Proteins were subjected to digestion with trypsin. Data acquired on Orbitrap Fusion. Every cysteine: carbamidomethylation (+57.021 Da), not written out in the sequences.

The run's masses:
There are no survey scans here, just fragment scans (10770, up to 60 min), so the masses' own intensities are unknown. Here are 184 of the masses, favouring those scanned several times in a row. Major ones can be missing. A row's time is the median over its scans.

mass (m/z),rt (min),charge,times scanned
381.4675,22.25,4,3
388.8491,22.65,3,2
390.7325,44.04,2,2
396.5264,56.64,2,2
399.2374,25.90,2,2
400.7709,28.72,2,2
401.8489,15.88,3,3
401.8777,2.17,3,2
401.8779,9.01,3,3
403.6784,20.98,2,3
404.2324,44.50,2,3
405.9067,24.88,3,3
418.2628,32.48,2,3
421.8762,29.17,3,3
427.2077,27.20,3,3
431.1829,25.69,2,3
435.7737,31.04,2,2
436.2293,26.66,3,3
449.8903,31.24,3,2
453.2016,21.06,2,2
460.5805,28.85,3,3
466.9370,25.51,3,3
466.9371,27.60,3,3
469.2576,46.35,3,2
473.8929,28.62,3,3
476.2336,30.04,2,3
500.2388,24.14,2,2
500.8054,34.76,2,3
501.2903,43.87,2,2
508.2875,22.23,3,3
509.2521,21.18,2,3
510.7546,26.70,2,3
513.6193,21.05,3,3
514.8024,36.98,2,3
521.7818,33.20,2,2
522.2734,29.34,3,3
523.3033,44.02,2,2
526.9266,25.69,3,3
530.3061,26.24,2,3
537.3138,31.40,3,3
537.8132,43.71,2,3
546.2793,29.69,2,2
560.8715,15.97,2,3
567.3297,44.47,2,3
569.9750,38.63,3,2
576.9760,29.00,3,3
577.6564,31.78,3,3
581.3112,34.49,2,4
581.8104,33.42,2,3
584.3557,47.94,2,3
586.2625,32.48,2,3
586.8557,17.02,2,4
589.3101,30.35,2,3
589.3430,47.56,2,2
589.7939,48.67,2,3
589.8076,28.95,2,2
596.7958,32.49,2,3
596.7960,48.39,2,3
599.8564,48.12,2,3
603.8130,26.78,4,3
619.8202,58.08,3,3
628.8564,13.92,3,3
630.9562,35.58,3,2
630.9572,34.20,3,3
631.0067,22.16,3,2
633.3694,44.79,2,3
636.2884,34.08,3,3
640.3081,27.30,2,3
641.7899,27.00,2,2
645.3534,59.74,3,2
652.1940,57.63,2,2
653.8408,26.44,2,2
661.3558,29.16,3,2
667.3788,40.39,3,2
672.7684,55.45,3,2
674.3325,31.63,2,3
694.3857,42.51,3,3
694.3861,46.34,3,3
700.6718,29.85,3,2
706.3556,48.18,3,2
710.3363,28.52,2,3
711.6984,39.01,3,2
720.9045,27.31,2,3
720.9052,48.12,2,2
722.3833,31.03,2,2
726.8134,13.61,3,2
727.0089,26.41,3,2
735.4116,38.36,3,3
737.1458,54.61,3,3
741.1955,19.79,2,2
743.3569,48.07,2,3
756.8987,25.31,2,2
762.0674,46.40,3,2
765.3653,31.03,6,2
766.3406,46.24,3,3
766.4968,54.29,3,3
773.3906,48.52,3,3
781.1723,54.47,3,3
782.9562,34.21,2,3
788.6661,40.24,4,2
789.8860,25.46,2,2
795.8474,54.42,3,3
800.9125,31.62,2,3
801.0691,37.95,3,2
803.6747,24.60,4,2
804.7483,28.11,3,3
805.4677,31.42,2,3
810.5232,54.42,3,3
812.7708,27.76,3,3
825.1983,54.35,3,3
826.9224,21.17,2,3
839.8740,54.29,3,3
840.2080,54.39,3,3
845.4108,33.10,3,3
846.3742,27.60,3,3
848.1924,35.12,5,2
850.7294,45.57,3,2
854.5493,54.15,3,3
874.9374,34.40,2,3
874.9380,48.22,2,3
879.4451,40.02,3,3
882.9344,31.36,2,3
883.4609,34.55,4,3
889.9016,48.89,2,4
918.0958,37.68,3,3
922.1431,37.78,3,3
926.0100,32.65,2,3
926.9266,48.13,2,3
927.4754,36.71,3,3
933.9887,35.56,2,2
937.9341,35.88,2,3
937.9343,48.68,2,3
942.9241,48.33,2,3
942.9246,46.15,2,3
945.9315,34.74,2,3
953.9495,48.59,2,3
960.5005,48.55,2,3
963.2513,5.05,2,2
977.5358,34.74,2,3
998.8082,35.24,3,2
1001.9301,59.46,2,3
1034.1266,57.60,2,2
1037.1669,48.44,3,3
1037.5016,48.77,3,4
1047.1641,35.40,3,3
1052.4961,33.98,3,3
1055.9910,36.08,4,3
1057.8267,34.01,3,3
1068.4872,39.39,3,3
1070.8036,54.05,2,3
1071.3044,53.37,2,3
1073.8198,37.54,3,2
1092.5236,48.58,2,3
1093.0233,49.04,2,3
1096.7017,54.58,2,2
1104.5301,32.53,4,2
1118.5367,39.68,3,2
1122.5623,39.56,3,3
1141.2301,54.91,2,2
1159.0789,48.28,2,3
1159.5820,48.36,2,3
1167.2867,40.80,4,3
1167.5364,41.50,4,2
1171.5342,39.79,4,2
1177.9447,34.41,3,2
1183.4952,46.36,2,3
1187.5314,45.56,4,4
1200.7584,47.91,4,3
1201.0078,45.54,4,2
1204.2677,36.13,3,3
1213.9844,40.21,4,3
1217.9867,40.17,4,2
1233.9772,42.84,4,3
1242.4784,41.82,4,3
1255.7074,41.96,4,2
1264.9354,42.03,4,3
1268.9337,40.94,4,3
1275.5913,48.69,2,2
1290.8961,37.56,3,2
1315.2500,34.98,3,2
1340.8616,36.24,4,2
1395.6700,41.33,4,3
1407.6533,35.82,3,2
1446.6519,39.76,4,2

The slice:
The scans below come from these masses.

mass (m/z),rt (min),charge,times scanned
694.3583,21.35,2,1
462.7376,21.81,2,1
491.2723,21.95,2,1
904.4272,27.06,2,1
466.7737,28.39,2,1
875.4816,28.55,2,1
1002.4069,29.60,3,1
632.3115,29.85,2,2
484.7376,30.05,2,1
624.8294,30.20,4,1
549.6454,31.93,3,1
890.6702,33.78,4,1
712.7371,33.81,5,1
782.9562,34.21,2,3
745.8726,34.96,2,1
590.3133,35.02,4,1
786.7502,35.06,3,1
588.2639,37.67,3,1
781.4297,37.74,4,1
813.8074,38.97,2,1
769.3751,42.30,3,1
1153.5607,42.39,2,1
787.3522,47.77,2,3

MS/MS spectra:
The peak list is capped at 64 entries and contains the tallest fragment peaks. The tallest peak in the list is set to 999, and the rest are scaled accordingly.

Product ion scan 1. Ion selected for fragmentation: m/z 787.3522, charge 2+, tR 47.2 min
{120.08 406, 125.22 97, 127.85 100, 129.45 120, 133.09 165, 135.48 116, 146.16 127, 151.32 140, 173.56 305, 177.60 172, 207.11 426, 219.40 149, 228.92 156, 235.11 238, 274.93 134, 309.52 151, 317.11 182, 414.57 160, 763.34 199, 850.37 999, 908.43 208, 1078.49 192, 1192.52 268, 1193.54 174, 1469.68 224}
Peaks accounted for:
- Imm-F, 120.08
- a2, 207.11
- b2, 235.11
- y6, 763.34
- y7, 850.37
- y10, 1192.52
Proposed peptide: SFFDNISCEAVER, 0.90

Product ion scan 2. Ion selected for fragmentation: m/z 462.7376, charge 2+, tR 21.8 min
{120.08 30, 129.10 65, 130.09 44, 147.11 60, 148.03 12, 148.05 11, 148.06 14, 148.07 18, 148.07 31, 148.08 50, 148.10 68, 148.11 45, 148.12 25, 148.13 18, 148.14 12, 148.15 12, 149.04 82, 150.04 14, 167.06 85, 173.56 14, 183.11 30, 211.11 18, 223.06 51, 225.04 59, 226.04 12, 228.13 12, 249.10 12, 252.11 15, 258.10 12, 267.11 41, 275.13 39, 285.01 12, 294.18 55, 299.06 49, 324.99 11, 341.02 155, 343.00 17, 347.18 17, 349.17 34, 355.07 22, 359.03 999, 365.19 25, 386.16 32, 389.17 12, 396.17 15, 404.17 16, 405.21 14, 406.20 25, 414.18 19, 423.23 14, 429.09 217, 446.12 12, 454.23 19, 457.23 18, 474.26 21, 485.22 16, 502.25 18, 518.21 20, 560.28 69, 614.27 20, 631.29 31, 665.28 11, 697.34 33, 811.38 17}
Peaks accounted for:
- Imm-F, 120.08
- y1-H2O, 129.10
- y1-NH3, 130.09
- y1, 147.11
- b2-NH3, 211.11
- b2, 228.13
- y2, 294.18
- b3-H2O, 347.18
- y5(2+), 349.17
- b3, 365.19
- y3-H2O, 405.21
- y6(2+), 406.20
- y3, 423.23
- precursor-NH3(2+), 454.23
- a4, 474.26
- b4-NH3, 485.22
- b4, 502.25
- y4, 560.28
- b5-NH3, 614.27
- b5, 631.29
- y5, 697.34
- y6, 811.38
Proposed peptide: LNHHEFK, 0.99

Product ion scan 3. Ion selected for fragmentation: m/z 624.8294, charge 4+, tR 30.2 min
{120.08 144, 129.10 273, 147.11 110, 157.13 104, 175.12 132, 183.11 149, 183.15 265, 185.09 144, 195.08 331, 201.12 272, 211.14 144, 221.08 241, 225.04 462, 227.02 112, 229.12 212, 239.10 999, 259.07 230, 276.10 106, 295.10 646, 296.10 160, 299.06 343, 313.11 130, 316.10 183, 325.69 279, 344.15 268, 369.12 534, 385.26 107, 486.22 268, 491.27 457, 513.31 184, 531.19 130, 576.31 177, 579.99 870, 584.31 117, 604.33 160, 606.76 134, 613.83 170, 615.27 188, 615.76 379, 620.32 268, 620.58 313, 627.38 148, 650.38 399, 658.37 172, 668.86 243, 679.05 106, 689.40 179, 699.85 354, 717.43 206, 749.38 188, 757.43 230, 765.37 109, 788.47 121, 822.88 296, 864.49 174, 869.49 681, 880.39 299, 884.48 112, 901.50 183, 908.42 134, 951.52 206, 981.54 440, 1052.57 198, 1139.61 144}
Peaks accounted for:
- y1, 175.12
- b2-NH3, 259.07
- b2, 276.10
- b3-NH3, 316.10
- y5(2+), 325.69
- y3, 385.26
- y8(2+), 491.27
- y4, 513.31
- b5-H2O, 531.19
- y16(3+), 579.99
- precursor-H2O(4+), 620.32
- precursor-NH3(4+), 620.58
- y5, 650.38
- y19(3+), 679.05
- b14-H2O(2+), 699.85
- b15-H2O(2+), 749.38
- y16(2+), 869.49
- y7, 884.48
- y8, 981.54
Proposed peptide: QM(+15.99)GESPLPGGPHLVVPPHHQPLR, 0.90
Probable co-eluting peptide: LDDMGDSSTSFSQNLKK, charge 3, m/z 624.96; its peaks: y1 147.11, b2 229.12, b3 344.15, y6 717.43, y7 864.49, y8 951.52, y9 1052.57, y10 1139.61

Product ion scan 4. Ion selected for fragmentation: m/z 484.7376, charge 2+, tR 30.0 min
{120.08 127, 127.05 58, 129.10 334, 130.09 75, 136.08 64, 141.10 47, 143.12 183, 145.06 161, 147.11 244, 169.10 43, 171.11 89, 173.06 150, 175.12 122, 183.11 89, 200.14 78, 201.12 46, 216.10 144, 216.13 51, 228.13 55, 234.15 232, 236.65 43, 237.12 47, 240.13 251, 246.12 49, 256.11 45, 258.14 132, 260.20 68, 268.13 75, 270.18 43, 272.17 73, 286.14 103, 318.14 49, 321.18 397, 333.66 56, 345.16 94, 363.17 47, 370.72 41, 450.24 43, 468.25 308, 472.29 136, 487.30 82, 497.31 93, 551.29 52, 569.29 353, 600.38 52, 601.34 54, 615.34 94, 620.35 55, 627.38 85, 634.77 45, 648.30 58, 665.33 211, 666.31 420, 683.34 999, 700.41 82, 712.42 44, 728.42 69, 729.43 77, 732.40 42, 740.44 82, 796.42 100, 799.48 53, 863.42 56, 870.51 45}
Peaks accounted for:
- Imm-F, 120.08
- y1-H2O, 129.10
- y1-NH3, 130.09
- a2, 145.06
- y1, 147.11
- b2, 173.06
- int. LN-CO, 200.14
- int. NT, 216.10
- y2-H2O, 216.13
- int. LN, 228.13
- y2, 234.15
- a3, 258.14
- b3-H2O, 268.13
- b3, 286.14
- y3, 321.18
- y6-NH3(2+), 333.66
- int. NTF-H2O, 345.16
- int. NTF, 363.17
- y4-H2O, 450.24
- y4, 468.25
- y5-H2O, 551.29
- y5, 569.29
- b6, 648.30
- y6-H2O, 665.33
- y6-NH3, 666.31
- y6, 683.34
- y7, 796.42
Proposed peptide: DGLNTFSSK, 0.99
Probable co-eluting peptide: VAVVNQIAR, charge 2, m/z 485.30; its peaks: b2 171.11, y1 175.12, b3 270.18, y4 487.30, y5 601.34, y6 700.41, y7 799.48, y8 870.51

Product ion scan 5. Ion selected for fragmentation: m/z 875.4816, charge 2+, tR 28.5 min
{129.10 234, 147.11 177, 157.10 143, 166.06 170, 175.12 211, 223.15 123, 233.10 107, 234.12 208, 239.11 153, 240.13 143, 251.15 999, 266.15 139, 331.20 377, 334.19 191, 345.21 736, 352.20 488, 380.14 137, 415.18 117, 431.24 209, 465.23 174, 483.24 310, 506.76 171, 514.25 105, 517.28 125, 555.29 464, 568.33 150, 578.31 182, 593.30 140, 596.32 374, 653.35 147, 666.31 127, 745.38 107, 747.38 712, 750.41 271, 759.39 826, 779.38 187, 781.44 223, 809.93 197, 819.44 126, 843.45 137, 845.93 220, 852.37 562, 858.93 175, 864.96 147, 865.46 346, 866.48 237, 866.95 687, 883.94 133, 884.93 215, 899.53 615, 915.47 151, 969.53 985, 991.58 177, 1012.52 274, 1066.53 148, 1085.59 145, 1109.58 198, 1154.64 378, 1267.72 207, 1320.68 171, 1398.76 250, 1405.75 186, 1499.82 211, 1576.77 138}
Peaks accounted for:
- y1-H2O, 129.10
- y1, 147.11
- a2, 223.15
- int. TM, 233.10
- int. HT, 239.11
- b2, 251.15
- b3-H2O, 334.19
- y3, 345.21
- b3, 352.20
- int. PSTE, 415.18
- b8-NH3(2+), 431.24
- b4-H2O, 465.23
- b4, 483.24
- a5, 568.33
- b5-H2O, 578.31
- b5, 596.32
- b6, 653.35
- y14(2+), 750.41
- y7, 759.39
- b7, 781.44
- y15-H2O(2+), 809.93
- precursor-H2O(2+), 866.48
- y9, 969.53
- b9, 991.58
- y11, 1154.64
- y12, 1267.72
- y13, 1398.76
- b13, 1405.75
- y14, 1499.82
Proposed peptide: LHTMLGKPIPSTEPTK, 0.99

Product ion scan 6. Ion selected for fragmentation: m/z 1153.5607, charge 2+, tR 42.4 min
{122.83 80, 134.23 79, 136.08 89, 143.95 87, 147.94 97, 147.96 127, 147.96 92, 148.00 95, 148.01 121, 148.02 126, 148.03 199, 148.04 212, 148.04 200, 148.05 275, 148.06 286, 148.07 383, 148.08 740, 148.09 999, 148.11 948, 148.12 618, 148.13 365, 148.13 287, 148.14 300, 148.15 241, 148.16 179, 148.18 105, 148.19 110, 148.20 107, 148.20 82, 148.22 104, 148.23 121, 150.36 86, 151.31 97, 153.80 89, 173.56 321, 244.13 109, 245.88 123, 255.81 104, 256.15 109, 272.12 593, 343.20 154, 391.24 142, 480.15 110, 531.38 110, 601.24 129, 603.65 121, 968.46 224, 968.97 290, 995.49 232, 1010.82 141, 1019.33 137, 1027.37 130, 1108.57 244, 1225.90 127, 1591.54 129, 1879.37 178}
Peaks accounted for:
- a3, 244.13
- b3, 272.12
- y3, 391.24
- y18(2+), 968.46
- y18(2+)+i, 968.97
- y8, 995.49
- y9, 1108.57
Proposed peptide: GDVVPTCGGGAQVIFNDVEMLK, 0.60

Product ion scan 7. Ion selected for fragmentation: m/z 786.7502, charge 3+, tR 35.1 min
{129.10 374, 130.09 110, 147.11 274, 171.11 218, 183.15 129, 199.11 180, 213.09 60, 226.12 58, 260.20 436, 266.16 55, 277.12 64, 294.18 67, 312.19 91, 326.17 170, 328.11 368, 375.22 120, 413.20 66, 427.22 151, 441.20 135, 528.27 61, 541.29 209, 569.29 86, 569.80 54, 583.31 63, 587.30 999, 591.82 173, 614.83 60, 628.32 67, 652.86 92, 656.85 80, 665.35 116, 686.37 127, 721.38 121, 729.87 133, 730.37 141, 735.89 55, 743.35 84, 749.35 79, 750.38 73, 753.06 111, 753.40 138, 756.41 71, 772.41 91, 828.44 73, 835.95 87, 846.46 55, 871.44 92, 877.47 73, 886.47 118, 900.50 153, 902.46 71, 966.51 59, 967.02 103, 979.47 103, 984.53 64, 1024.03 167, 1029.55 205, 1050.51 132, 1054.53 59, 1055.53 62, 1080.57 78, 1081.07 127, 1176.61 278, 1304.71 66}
Peaks accounted for:
- y1-H2O, 129.10
- y1-NH3, 130.09
- y1, 147.11
- a2, 171.11
- b2, 199.11
- int. PD, 213.09
- y2, 260.20
- int. HK, 266.16
- int. FE, 277.12
- b3-H2O, 294.18
- b3, 312.19
- int. PID, 326.17
- int. PDD, 328.11
- y3, 375.22
- int. TVPD, 413.20
- b4, 427.22
- int. PDDL, 441.20
- y5-H2O, 569.29
- b10-NH3(2+), 583.31
- y5, 587.30
- b10(2+), 591.82
- y11(2+), 652.86
- b11(2+), 665.35
- y6, 686.37
- y12(2+), 721.38
- b12(2+), 729.87
- b12(2+)+i, 730.37
- y19(3+), 753.06
- b15-H2O(2+), 877.47
- b15(2+), 886.47
- y8, 900.50
- y15(2+), 902.46
- y16(2+), 966.51
- y16(2+)+i, 967.02
- y17(2+), 1024.03
- y9, 1029.55
- b9, 1054.53
- b9+i, 1055.53
- y18(2+), 1080.57
- y18(2+)+i, 1081.07
- y10, 1176.61
- y11, 1304.71
Proposed peptide: TPIDKNTFHKFEITVPDDLK, 0.99

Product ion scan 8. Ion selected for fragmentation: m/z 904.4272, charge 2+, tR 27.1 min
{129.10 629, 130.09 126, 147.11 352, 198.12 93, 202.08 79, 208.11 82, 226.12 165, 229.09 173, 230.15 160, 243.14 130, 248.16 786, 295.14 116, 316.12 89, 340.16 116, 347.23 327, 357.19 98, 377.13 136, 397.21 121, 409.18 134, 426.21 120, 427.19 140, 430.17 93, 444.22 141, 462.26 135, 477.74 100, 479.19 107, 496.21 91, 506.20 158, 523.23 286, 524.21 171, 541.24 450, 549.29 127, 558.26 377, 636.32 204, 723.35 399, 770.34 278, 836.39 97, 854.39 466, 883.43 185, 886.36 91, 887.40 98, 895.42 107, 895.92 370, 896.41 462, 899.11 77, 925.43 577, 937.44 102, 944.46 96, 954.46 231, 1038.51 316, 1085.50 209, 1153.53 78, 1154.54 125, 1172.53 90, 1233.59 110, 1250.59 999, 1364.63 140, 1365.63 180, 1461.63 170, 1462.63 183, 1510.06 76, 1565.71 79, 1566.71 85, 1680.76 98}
Peaks accounted for:
- y1-H2O, 129.10
- y1-NH3, 130.09
- y1, 147.11
- int. NS, 202.08
- b2-NH3, 226.12
- int. NN, 229.09
- y2-H2O, 230.15
- b2, 243.14
- y2, 248.16
- int. NNS, 316.12
- b3-NH3, 340.16
- y3, 347.23
- b3, 357.19
- int. SSSD, 377.13
- int. PDLA, 397.21
- b4-H2O, 426.21
- b4-NH3, 427.19
- int. NNSN, 430.17
- b4, 444.22
- y4, 462.26
- b9(2+), 477.74
- b5-NH3, 541.24
- y5, 549.29
- b5, 558.26
- y6, 636.32
- y7, 723.35
- b7, 770.34
- y8-H2O, 836.39
- y8, 854.39
- b8, 883.43
- precursor-H2O(2+), 895.42
- precursor-NH3(2+), 895.92
- precursor-NH3(2+)+i, 896.41
- y9, 925.43
- b9-NH3, 937.44
- b9, 954.46
- y10, 1038.51
- b10, 1085.50
- y11, 1153.53
- b11, 1172.53
- y12, 1250.59
- y13, 1364.63
- y13+i, 1365.63
- b14, 1461.63
- b14+i, 1462.63
- y15, 1565.71
- y15+i, 1566.71
Proposed peptide: KNNSNPDLAMSSSDVTK, 0.99

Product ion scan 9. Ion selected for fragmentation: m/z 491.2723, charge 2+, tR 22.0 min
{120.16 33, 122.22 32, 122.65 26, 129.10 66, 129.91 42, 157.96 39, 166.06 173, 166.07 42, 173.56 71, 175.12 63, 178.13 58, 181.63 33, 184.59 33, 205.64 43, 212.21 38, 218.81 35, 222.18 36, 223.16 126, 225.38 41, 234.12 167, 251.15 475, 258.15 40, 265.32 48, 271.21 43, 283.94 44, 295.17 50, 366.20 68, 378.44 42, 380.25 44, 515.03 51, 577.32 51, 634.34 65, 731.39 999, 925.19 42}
Peaks accounted for:
- y1, 175.12
- a2, 223.16
- b2, 251.15
- y7(2+), 366.20
- y5, 577.32
- y6, 634.34
- y7, 731.39
Proposed peptide: LHPGPAPHR, 0.99

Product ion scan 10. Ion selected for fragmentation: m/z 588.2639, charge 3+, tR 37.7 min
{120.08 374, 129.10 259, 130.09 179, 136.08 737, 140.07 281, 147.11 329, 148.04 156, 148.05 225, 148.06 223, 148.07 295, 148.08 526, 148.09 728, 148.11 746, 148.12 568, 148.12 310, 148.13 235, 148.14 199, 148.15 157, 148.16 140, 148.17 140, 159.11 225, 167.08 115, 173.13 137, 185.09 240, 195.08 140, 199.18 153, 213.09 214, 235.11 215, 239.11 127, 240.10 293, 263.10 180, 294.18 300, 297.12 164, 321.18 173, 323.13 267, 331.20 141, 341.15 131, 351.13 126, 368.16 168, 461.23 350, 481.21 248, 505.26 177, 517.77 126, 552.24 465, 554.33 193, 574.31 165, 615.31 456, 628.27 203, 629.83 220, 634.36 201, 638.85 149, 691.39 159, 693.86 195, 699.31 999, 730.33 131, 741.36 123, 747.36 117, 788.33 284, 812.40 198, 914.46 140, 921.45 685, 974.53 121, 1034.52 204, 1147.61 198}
Peaks accounted for:
- Imm-F, 120.08
- y1-H2O, 129.10
- y1-NH3, 130.09
- Imm-Y, 136.08
- y1, 147.11
- y3, 321.18
- y4, 481.21
- y5, 552.24
- y6, 699.31
- b8, 788.33
- y7, 812.40
Proposed peptide: LACADGAEYLFACSSK, 0.90

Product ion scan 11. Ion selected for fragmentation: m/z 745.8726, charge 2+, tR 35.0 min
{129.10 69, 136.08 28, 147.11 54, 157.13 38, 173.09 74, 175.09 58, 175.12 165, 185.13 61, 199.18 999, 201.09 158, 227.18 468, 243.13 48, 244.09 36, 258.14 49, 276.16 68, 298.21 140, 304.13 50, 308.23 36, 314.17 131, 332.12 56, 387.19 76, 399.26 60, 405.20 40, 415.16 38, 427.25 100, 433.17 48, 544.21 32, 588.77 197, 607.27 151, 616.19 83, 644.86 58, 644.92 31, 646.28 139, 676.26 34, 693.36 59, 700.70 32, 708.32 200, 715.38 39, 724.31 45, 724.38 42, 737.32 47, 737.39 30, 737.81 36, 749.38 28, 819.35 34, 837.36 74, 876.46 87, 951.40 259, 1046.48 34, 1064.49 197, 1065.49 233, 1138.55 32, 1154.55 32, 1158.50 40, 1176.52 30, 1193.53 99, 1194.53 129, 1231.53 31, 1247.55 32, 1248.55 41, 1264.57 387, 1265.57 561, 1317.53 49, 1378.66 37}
Peaks accounted for: none made
Proposed peptide: unknown

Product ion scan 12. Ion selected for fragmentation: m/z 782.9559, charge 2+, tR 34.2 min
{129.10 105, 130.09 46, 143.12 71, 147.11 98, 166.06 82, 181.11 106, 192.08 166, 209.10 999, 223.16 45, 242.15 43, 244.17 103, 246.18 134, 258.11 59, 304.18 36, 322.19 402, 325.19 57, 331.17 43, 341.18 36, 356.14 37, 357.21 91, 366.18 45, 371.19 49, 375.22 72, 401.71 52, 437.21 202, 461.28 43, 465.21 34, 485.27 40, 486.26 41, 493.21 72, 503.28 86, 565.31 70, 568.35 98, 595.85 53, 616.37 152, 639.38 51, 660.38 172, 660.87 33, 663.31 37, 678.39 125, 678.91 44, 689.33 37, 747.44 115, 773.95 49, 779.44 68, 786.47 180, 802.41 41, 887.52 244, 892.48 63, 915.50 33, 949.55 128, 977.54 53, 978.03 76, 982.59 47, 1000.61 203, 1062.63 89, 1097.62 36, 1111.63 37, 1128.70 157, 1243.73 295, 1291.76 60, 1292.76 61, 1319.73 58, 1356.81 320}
Peaks accounted for:
- y1-H2O, 129.10
- y1-NH3, 130.09
- y1, 147.11
- a2, 181.11
- b2, 209.10
- int. LQ, 242.15
- y2, 246.18
- int. QE, 258.11
- b3-H2O, 304.18
- b3, 322.19
- y3-H2O, 357.21
- int. HID, 366.18
- int. LQE, 371.19
- y3, 375.22
- b4, 437.21
- y4-H2O, 485.27
- y4-NH3, 486.26
- y4, 503.28
- b5, 565.31
- b11(2+), 595.85
- y5, 616.37
- b6, 678.39
- y12(2+), 678.91
- y13(2+), 747.44
- precursor-H2O(2+), 773.95
- b7, 779.44
- y7, 786.47
- y8, 887.52
- b9, 949.55
- y9-H2O, 982.59
- y9, 1000.61
- b10, 1062.63
- y10, 1128.70
- y11, 1243.73
- b12, 1319.73
- y12, 1356.81
Proposed peptide: AHIDKLTGILQEVK, 0.99

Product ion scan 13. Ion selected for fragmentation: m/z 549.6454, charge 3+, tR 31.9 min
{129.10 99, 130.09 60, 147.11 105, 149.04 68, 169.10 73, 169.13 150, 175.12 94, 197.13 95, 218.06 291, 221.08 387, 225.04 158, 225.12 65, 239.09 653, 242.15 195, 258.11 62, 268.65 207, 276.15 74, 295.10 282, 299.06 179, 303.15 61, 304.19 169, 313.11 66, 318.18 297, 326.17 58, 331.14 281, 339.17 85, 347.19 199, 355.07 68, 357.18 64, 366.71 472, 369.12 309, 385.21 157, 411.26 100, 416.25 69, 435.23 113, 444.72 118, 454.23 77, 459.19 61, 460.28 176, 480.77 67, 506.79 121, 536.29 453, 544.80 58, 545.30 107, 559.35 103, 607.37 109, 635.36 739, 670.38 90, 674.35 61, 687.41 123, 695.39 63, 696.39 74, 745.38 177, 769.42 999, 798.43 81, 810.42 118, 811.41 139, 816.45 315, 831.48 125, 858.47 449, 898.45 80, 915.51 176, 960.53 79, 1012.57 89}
Peaks accounted for:
- y1-H2O, 129.10
- y1-NH3, 130.09
- y1, 147.11
- b4(2+), 268.65
- y2, 276.15
- b5(2+), 318.18
- int. EVP, 326.17
- int. VEQ-H2O, 339.17
- y3, 347.19
- int. VEQ, 357.18
- b6(2+), 366.71
- b7(2+), 416.25
- int. PVEQ, 454.23
- y4, 460.28
- b8(2+), 480.77
- y9(2+), 506.79
- b4, 536.29
- b9(2+), 544.80
- y5, 559.35
- a5, 607.37
- b5, 635.36
- y6-NH3, 670.38
- y6, 687.41
- y7-H2O, 798.43
- y7, 816.45
- b7, 831.48
- y8, 915.51
- b8, 960.53
- y9, 1012.57
Proposed peptide: HRIEVPVEQVLAEK, 0.99

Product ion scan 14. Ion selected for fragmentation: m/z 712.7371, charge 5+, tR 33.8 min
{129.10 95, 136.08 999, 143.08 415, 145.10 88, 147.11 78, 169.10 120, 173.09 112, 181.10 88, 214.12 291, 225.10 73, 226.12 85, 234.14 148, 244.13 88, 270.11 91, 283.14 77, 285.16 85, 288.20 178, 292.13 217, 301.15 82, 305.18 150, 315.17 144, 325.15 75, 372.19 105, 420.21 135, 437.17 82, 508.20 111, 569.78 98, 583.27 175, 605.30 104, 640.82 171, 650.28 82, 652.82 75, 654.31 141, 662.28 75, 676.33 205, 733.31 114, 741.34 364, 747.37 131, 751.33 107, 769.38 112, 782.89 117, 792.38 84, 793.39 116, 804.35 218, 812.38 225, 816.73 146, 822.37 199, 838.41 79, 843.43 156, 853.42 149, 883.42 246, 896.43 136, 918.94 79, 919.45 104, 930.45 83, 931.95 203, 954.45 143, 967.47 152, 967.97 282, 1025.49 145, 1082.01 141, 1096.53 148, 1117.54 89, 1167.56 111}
Peaks accounted for:
- y1-H2O, 129.10
- Imm-Y, 136.08
- b2, 143.08
- int. AT-CO, 145.10
- y1, 147.11
- int. AT, 173.09
- b3, 214.12
- int. AAT-H2O, 226.12
- y2, 234.14
- int. AAT, 244.13
- int. ATQ-H2O, 283.14
- int. AAAA, 285.16
- int. YQ, 292.13
- int. ATQ, 301.15
- y3, 305.18
- b4, 315.17
- b5, 372.19
- y4, 420.21
- int. TGYD, 437.17
- y5, 583.27
- b7, 650.28
- y14(2+), 652.82
- y6, 654.31
- b8-H2O, 733.31
- y7, 741.34
- b8, 751.33
- y17(2+), 792.38
- b9-H2O, 804.35
- y8, 812.38
- b9, 822.37
- y9, 883.42
- y19(2+), 896.43
- y20(2+), 931.95
- y10, 954.45
- y21(2+), 967.47
- y21(2+)+i, 967.97
- y11, 1025.49
- y23(2+), 1082.01
- y12, 1096.53
- y24(2+), 1117.54
- y13, 1167.56
Proposed peptide: AAATGYDTAYQAAAATQAAAHAHAHAAAAAASAYDASK, 0.99

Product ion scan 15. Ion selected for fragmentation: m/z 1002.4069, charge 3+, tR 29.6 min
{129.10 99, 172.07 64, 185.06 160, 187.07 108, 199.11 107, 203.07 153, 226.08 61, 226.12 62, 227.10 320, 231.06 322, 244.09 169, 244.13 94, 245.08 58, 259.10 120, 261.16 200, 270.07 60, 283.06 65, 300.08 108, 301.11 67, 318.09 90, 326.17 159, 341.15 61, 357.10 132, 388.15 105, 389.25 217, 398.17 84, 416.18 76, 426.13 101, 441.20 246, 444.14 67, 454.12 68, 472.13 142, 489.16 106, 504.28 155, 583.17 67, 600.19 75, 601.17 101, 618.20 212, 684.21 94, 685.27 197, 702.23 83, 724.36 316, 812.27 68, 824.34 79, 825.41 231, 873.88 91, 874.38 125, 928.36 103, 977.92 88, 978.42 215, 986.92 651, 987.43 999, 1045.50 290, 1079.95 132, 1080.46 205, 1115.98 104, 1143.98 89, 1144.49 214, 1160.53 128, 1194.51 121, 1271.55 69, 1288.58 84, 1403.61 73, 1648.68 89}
Peaks accounted for:
- y1-H2O, 129.10
- int. GN, 172.07
- int. GE, 187.07
- int. EP-CO, 199.11
- a2, 203.07
- int. NE-H2O, 226.08
- int. EP, 227.10
- b2, 231.06
- int. NE, 244.09
- y2-NH3, 244.13
- int. DE, 245.08
- int. SGN, 259.10
- y2, 261.16
- b3-H2O, 300.08
- int. GNE, 301.11
- b3, 318.09
- int. PEV, 326.17
- b4-H2O, 357.10
- int. SGNE, 388.15
- y3, 389.25
- int. PEVD, 441.20
- b5-NH3, 472.13
- b5, 489.16
- y4, 504.28
- b6-H2O, 600.19
- b6-NH3, 601.17
- b6, 618.20
- int. PEVDED, 685.27
- b7-NH3, 702.23
- y6, 724.36
- y14(2+), 824.34
- y7, 825.41
- y15(2+), 873.88
- y15(2+)+i, 874.38
- y17-H2O(2+), 977.92
- y17-NH3(2+), 978.42
- y17(2+), 986.92
- y17(2+)+i, 987.43
- y9, 1045.50
- y19(2+), 1079.95
- y19(2+)+i, 1080.46
- y21(2+), 1143.98
- y21(2+)+i, 1144.49
- y10, 1160.53
- y22(2+), 1194.51
- y11-NH3, 1271.55
- y11, 1288.58
- y12, 1403.61
Proposed peptide: DDSGNETGAGEPEVDEDQN(+0.98)GYTGYDKNK, 0.99

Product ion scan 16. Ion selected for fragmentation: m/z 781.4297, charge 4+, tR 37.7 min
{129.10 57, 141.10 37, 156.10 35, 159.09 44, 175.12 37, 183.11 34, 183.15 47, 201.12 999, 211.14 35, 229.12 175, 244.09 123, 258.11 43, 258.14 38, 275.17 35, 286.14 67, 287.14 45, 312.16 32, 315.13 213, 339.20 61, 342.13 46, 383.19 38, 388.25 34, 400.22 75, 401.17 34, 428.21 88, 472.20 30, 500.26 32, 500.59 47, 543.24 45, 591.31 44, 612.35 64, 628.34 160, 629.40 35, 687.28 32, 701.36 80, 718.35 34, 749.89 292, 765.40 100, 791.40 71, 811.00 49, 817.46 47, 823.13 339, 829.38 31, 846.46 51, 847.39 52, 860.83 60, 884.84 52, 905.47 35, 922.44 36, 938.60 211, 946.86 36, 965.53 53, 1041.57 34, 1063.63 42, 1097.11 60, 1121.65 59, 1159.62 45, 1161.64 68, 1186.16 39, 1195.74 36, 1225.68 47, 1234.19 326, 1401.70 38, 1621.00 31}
Peaks accounted for:
- y1-H2O, 129.10
- int. LP-CO, 183.15
- a2, 201.12
- int. LP, 211.14
- b2, 229.12
- int. GDA, 244.09
- int. DAA, 258.11
- a3, 258.14
- y2, 275.17
- b3, 286.14
- int. GDAA, 315.13
- int. PED, 342.13
- y3, 388.25
- b4, 401.17
- b5, 472.20
- b6, 543.24
- y5, 629.40
- int. PEDFTK, 718.35
- y14(2+), 811.00
- y21(3+), 823.13
- y22(3+), 860.83
- y8, 938.60
- y26(3+), 965.53
- precursor(3+), 1041.57
- y18(2+), 1063.63
- y10, 1195.74
- y21-NH3(2+), 1225.68
- y21(2+), 1234.19
- y14, 1621.00
Proposed peptide: DIGDAALPEDFTKEPSKLEKPVILQIQK, 0.90

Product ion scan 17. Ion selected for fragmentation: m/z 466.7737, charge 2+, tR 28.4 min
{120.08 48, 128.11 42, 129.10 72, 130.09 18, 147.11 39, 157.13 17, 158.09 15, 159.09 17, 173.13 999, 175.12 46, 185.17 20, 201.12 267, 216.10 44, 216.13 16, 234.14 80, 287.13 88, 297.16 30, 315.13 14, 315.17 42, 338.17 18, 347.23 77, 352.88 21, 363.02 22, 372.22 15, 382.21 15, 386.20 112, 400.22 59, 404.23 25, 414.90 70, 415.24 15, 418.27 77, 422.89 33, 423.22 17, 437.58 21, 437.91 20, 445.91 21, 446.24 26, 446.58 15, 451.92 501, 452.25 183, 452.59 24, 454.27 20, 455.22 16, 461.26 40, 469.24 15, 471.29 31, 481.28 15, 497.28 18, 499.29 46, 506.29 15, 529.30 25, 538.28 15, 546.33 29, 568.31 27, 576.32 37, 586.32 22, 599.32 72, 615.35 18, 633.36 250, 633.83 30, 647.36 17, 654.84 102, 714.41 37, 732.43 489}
Peaks accounted for:
- y1-H2O, 129.10
- y1-NH3, 130.09
- y1, 147.11
- a2, 173.13
- b2, 201.12
- int. SQ, 216.10
- y2-H2O, 216.13
- y2, 234.14
- int. SQA, 287.13
- int. VSQ-H2O, 297.16
- int. VSQ, 315.17
- y3, 347.23
- int. VSQA, 386.20
- int. SQAL, 400.22
- y4, 418.27
- y5-NH3, 529.30
- y5, 546.33
- b6-H2O, 568.31
- b6, 586.32
- y6-H2O, 615.35
- y6, 633.36
- y7-H2O, 714.41
- y7, 732.43
Proposed peptide: TVVSQALSK, 0.99

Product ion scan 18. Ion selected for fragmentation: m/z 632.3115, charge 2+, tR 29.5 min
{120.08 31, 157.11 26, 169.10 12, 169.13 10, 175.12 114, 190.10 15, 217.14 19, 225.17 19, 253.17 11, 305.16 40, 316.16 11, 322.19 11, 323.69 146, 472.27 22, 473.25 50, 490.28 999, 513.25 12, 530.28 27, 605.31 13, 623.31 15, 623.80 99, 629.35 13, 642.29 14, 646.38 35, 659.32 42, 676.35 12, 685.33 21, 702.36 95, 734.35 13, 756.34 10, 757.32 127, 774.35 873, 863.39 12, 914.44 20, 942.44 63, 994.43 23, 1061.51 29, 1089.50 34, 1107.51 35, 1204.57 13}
Peaks accounted for:
- Imm-F, 120.08
- y1-H2O, 157.11
- int. PA, 169.10
- y1, 175.12
- b2-NH3, 253.17
- y2-NH3, 305.16
- int. PAF, 316.16
- y2, 322.19
- y4-H2O, 472.27
- y4-NH3, 473.25
- y4, 490.28
- b4-NH3, 513.25
- b4, 530.28
- y5, 605.31
- precursor-H2O(2+), 623.31
- precursor-NH3(2+), 623.80
- b5-NH3, 642.29
- b5, 659.32
- y6, 734.35
- b6-H2O, 756.34
- b6-NH3, 757.32
- b6, 774.35
- y7, 863.39
- a8, 914.44
- b8, 942.44
- y8, 994.43
- a9, 1061.51
- b9, 1089.50
- y9, 1107.51
Proposed peptide: RLMEEDPAFR, 0.99

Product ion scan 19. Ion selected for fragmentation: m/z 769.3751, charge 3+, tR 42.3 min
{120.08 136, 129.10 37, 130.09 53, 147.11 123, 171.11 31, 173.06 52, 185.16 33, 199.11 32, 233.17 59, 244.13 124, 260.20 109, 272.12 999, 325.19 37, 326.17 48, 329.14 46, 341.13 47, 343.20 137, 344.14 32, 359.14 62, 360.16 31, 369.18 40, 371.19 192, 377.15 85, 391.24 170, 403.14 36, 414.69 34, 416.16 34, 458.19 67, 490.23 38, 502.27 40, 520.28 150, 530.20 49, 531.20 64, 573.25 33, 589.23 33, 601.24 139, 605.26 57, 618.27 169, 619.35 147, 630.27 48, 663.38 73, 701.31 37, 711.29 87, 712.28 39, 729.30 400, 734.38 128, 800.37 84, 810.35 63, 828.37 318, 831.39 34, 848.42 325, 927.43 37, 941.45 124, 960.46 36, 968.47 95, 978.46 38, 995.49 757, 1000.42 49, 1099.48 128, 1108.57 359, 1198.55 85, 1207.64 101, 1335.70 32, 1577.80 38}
Peaks accounted for:
- Imm-F, 120.08
- y1-H2O, 129.10
- y1-NH3, 130.09
- y1, 147.11
- int. PT-CO, 171.11
- b2, 173.06
- int. PT, 199.11
- a3, 244.13
- y2, 260.20
- b3, 272.12
- int. NDV, 329.14
- int. PTC-H2O, 341.13
- a4, 343.20
- int. DVE, 344.14
- int. PTC, 359.14
- int. VEM, 360.16
- b4, 371.19
- int. FND, 377.15
- y3, 391.24
- int. PTCG, 416.16
- int. NDVE, 458.19
- int. IFND, 490.23
- y4-H2O, 502.27
- y4, 520.28
- int. PTCGGG, 530.20
- y5, 619.35
- y6, 734.38
- y7-NH3, 831.39
- y7, 848.42
- y18(2+), 968.47
- y8-NH3, 978.46
- y8, 995.49
- b12, 1099.48
- y9, 1108.57
- b13, 1198.55
- y10, 1207.64
- y11, 1335.70
- y15, 1577.80
Proposed peptide: GDVVPTCGGGAQVIFNDVEMLK, 0.99

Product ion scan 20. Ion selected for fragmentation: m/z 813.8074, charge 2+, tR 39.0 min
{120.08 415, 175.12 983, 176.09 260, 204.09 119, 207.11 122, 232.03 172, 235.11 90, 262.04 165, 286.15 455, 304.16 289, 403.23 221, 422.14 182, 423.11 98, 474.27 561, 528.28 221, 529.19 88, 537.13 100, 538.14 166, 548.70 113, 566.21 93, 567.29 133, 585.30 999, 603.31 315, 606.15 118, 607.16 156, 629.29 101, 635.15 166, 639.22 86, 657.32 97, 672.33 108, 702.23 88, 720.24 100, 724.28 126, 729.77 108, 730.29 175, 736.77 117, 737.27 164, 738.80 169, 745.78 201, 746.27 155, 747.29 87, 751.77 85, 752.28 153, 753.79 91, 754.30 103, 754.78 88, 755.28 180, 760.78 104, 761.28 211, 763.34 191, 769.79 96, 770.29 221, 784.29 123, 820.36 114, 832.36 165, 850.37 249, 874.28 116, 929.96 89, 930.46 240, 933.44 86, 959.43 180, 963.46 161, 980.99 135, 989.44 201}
Relative to scan 1, the neutral mass is about 52.91 Da heavier. Shared peaks include that scan's b2, y6 and y7.
Peaks accounted for:
- Imm-F, 120.08
- y1, 175.12
- a2, 207.11
- b2, 235.11
- y2-H2O, 286.15
- y2, 304.16
- y3, 403.23
- y4, 474.27
- y5-H2O, 585.30
- y5, 603.31
- y12-H2O(2+), 761.28
- y6, 763.34
- y12(2+), 770.29
- y7-H2O, 832.36
- y7, 850.37
- y8, 963.46
Proposed peptide: SFFDNISCEAVER + an iron(III) ion in place of three protons (+52.911 Da) (site open), 0.90

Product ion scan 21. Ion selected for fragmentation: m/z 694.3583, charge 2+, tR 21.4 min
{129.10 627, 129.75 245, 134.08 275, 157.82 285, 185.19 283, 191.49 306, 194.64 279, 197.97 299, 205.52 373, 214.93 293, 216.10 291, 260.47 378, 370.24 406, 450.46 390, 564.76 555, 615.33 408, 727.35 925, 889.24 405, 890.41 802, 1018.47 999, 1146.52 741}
Peaks accounted for:
- b3, 370.24
- y9-H2O(2+), 564.76
- y6, 727.35
- y7, 890.41
- y8, 1018.47
- y9, 1146.52
Proposed peptide: IKQQYAESQHR, 0.90

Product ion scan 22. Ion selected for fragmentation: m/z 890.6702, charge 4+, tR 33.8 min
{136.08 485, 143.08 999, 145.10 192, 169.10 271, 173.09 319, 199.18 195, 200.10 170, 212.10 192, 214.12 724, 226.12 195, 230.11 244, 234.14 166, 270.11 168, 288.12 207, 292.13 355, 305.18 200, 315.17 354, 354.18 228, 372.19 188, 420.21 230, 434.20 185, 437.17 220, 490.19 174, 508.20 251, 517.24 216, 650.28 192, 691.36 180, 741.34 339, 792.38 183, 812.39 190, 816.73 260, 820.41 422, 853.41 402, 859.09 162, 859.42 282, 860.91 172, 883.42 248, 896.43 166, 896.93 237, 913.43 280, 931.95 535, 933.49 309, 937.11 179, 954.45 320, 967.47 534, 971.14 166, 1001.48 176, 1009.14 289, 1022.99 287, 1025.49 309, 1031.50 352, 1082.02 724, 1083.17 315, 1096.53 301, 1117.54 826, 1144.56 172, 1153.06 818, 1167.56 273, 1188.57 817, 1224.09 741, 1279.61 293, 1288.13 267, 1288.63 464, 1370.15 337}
Same neutral mass as scan 14, in a different charge state and at about the same time. Recurring here: scan 14's y12, y13, y17(2+), y19(2+), y20(2+), y21(2+), y23(2+) and y24(2+).
Peaks accounted for:
- Imm-Y, 136.08
- b2, 143.08
- int. AT-CO, 145.10
- int. AT, 173.09
- int. QA, 200.10
- int. TQ-H2O, 212.10
- b3, 214.12
- int. TQ, 230.11
- y2, 234.14
- int. DTA-H2O, 270.11
- int. DTA, 288.12
- int. YQ, 292.13
- y3, 305.18
- b4, 315.17
- b5-H2O, 354.18
- b5, 372.19
- y4, 420.21
- int. AYQA, 434.20
- int. TGYD, 437.17
- b6-H2O, 517.24
- b7, 650.28
- y7, 741.34
- y17(2+), 792.38
- y28(3+), 859.09
- y28(3+)+i, 859.42
- y18(2+), 860.91
- y9, 883.42
- y19(2+), 896.43
- y19(2+)+i, 896.93
- y29(3+), 913.43
- y20(2+), 931.95
- y30(3+), 937.11
- y10, 954.45
- y21(2+), 967.47
- y32(3+), 1009.14
- y22-NH3(2+), 1022.99
- y11, 1025.49
- y22(2+), 1031.50
- y23(2+), 1082.02
- y12, 1096.53
- y24(2+), 1117.54
- y25(2+), 1153.06
- y13, 1167.56
- y26(2+), 1188.57
- y27(2+), 1224.09
- y28-NH3(2+), 1279.61
- y28(2+), 1288.13
- y28(2+)+i, 1288.63
Proposed peptide: AAATGYDTAYQAAAATQAAAHAHAHAAAAAASAYDASK, 0.99

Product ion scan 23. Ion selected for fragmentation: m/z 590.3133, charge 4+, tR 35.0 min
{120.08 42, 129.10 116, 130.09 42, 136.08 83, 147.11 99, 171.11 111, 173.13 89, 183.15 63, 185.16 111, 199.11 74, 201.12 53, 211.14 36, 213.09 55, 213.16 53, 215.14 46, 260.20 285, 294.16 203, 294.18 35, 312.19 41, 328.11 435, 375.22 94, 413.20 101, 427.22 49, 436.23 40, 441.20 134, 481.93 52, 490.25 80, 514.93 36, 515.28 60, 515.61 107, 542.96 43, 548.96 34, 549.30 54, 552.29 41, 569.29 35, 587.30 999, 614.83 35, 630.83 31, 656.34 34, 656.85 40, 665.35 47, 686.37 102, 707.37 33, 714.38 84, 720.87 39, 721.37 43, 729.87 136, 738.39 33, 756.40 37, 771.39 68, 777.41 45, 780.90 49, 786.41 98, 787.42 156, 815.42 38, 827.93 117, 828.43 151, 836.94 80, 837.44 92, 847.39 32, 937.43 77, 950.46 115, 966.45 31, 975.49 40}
Same neutral mass as scan 7, at another charge and at about the same time. The peaks in common include scan 7's b4, b11(2+), b12(2+), y1, y2, y3, y5 and y6.
Peaks accounted for:
- Imm-F, 120.08
- y1-H2O, 129.10
- y1-NH3, 130.09
- y1, 147.11
- a2, 171.11
- int. TV-CO, 173.13
- int. PI-CO, 183.15
- b2, 199.11
- int. TV, 201.12
- int. PI, 211.14
- int. PD, 213.09
- int. IT, 215.14
- y2, 260.20
- y5(2+), 294.16
- b3-H2O, 294.18
- b3, 312.19
- int. PDD, 328.11
- y3, 375.22
- int. TVPD, 413.20
- b4, 427.22
- int. PDDL, 441.20
- y4, 490.25
- y9(2+), 515.28
- y5-H2O, 569.29
- y5, 587.30
- b11-H2O(2+), 656.34
- b11-H2O(2+)+i, 656.85
- b11(2+), 665.35
- y6, 686.37
- b12-H2O(2+), 720.87
- b12-H2O(2+)+i, 721.37
- b12(2+), 729.87
- b13-H2O(2+), 777.41
- b13(2+), 786.41
- y7, 787.42
- b14-H2O(2+), 827.93
- b14-NH3(2+), 828.43
- b14(2+), 836.94
- b14(2+)+i, 837.44
Proposed peptide: TPIDKNTFHKFEITVPDDLK, 0.99

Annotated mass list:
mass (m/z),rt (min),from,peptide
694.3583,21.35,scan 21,IKQQYAESQHR
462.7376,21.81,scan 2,LNHHEFK
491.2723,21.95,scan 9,LHPGPAPHR
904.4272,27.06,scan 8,KNNSNPDLAMSSSDVTK
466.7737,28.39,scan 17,TVVSQALSK
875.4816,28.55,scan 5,LHTMLGKPIPSTEPTK
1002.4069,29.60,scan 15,DDSGNETGAGEPEVDEDQN(+0.98)GYTGYDKNK
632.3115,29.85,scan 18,RLMEEDPAFR
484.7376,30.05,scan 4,DGLNTFSSK
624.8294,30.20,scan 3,QM(+15.99)GESPLPGGPHLVVPPHHQPLR
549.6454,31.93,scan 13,HRIEVPVEQVLAEK
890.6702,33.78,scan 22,AAATGYDTAYQAAAATQAAAHAHAHAAAAAASAYDASK
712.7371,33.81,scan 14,AAATGYDTAYQAAAATQAAAHAHAHAAAAAASAYDASK
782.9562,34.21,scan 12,AHIDKLTGILQEVK
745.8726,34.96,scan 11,no label
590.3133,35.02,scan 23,TPIDKNTFHKFEITVPDDLK
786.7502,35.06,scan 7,TPIDKNTFHKFEITVPDDLK
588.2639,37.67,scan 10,LACADGAEYLFACSSK
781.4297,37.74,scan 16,DIGDAALPEDFTKEPSKLEKPVILQIQK
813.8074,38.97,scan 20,"SFFDNISCEAVER and an iron(III) ion in place of three protons (+52.911 Da), position not fixed by the fragments"
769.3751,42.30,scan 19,GDVVPTCGGGAQVIFNDVEMLK
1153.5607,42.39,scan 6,GDVVPTCGGGAQVIFNDVEMLK (uncertain)
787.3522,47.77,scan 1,SFFDNISCEAVER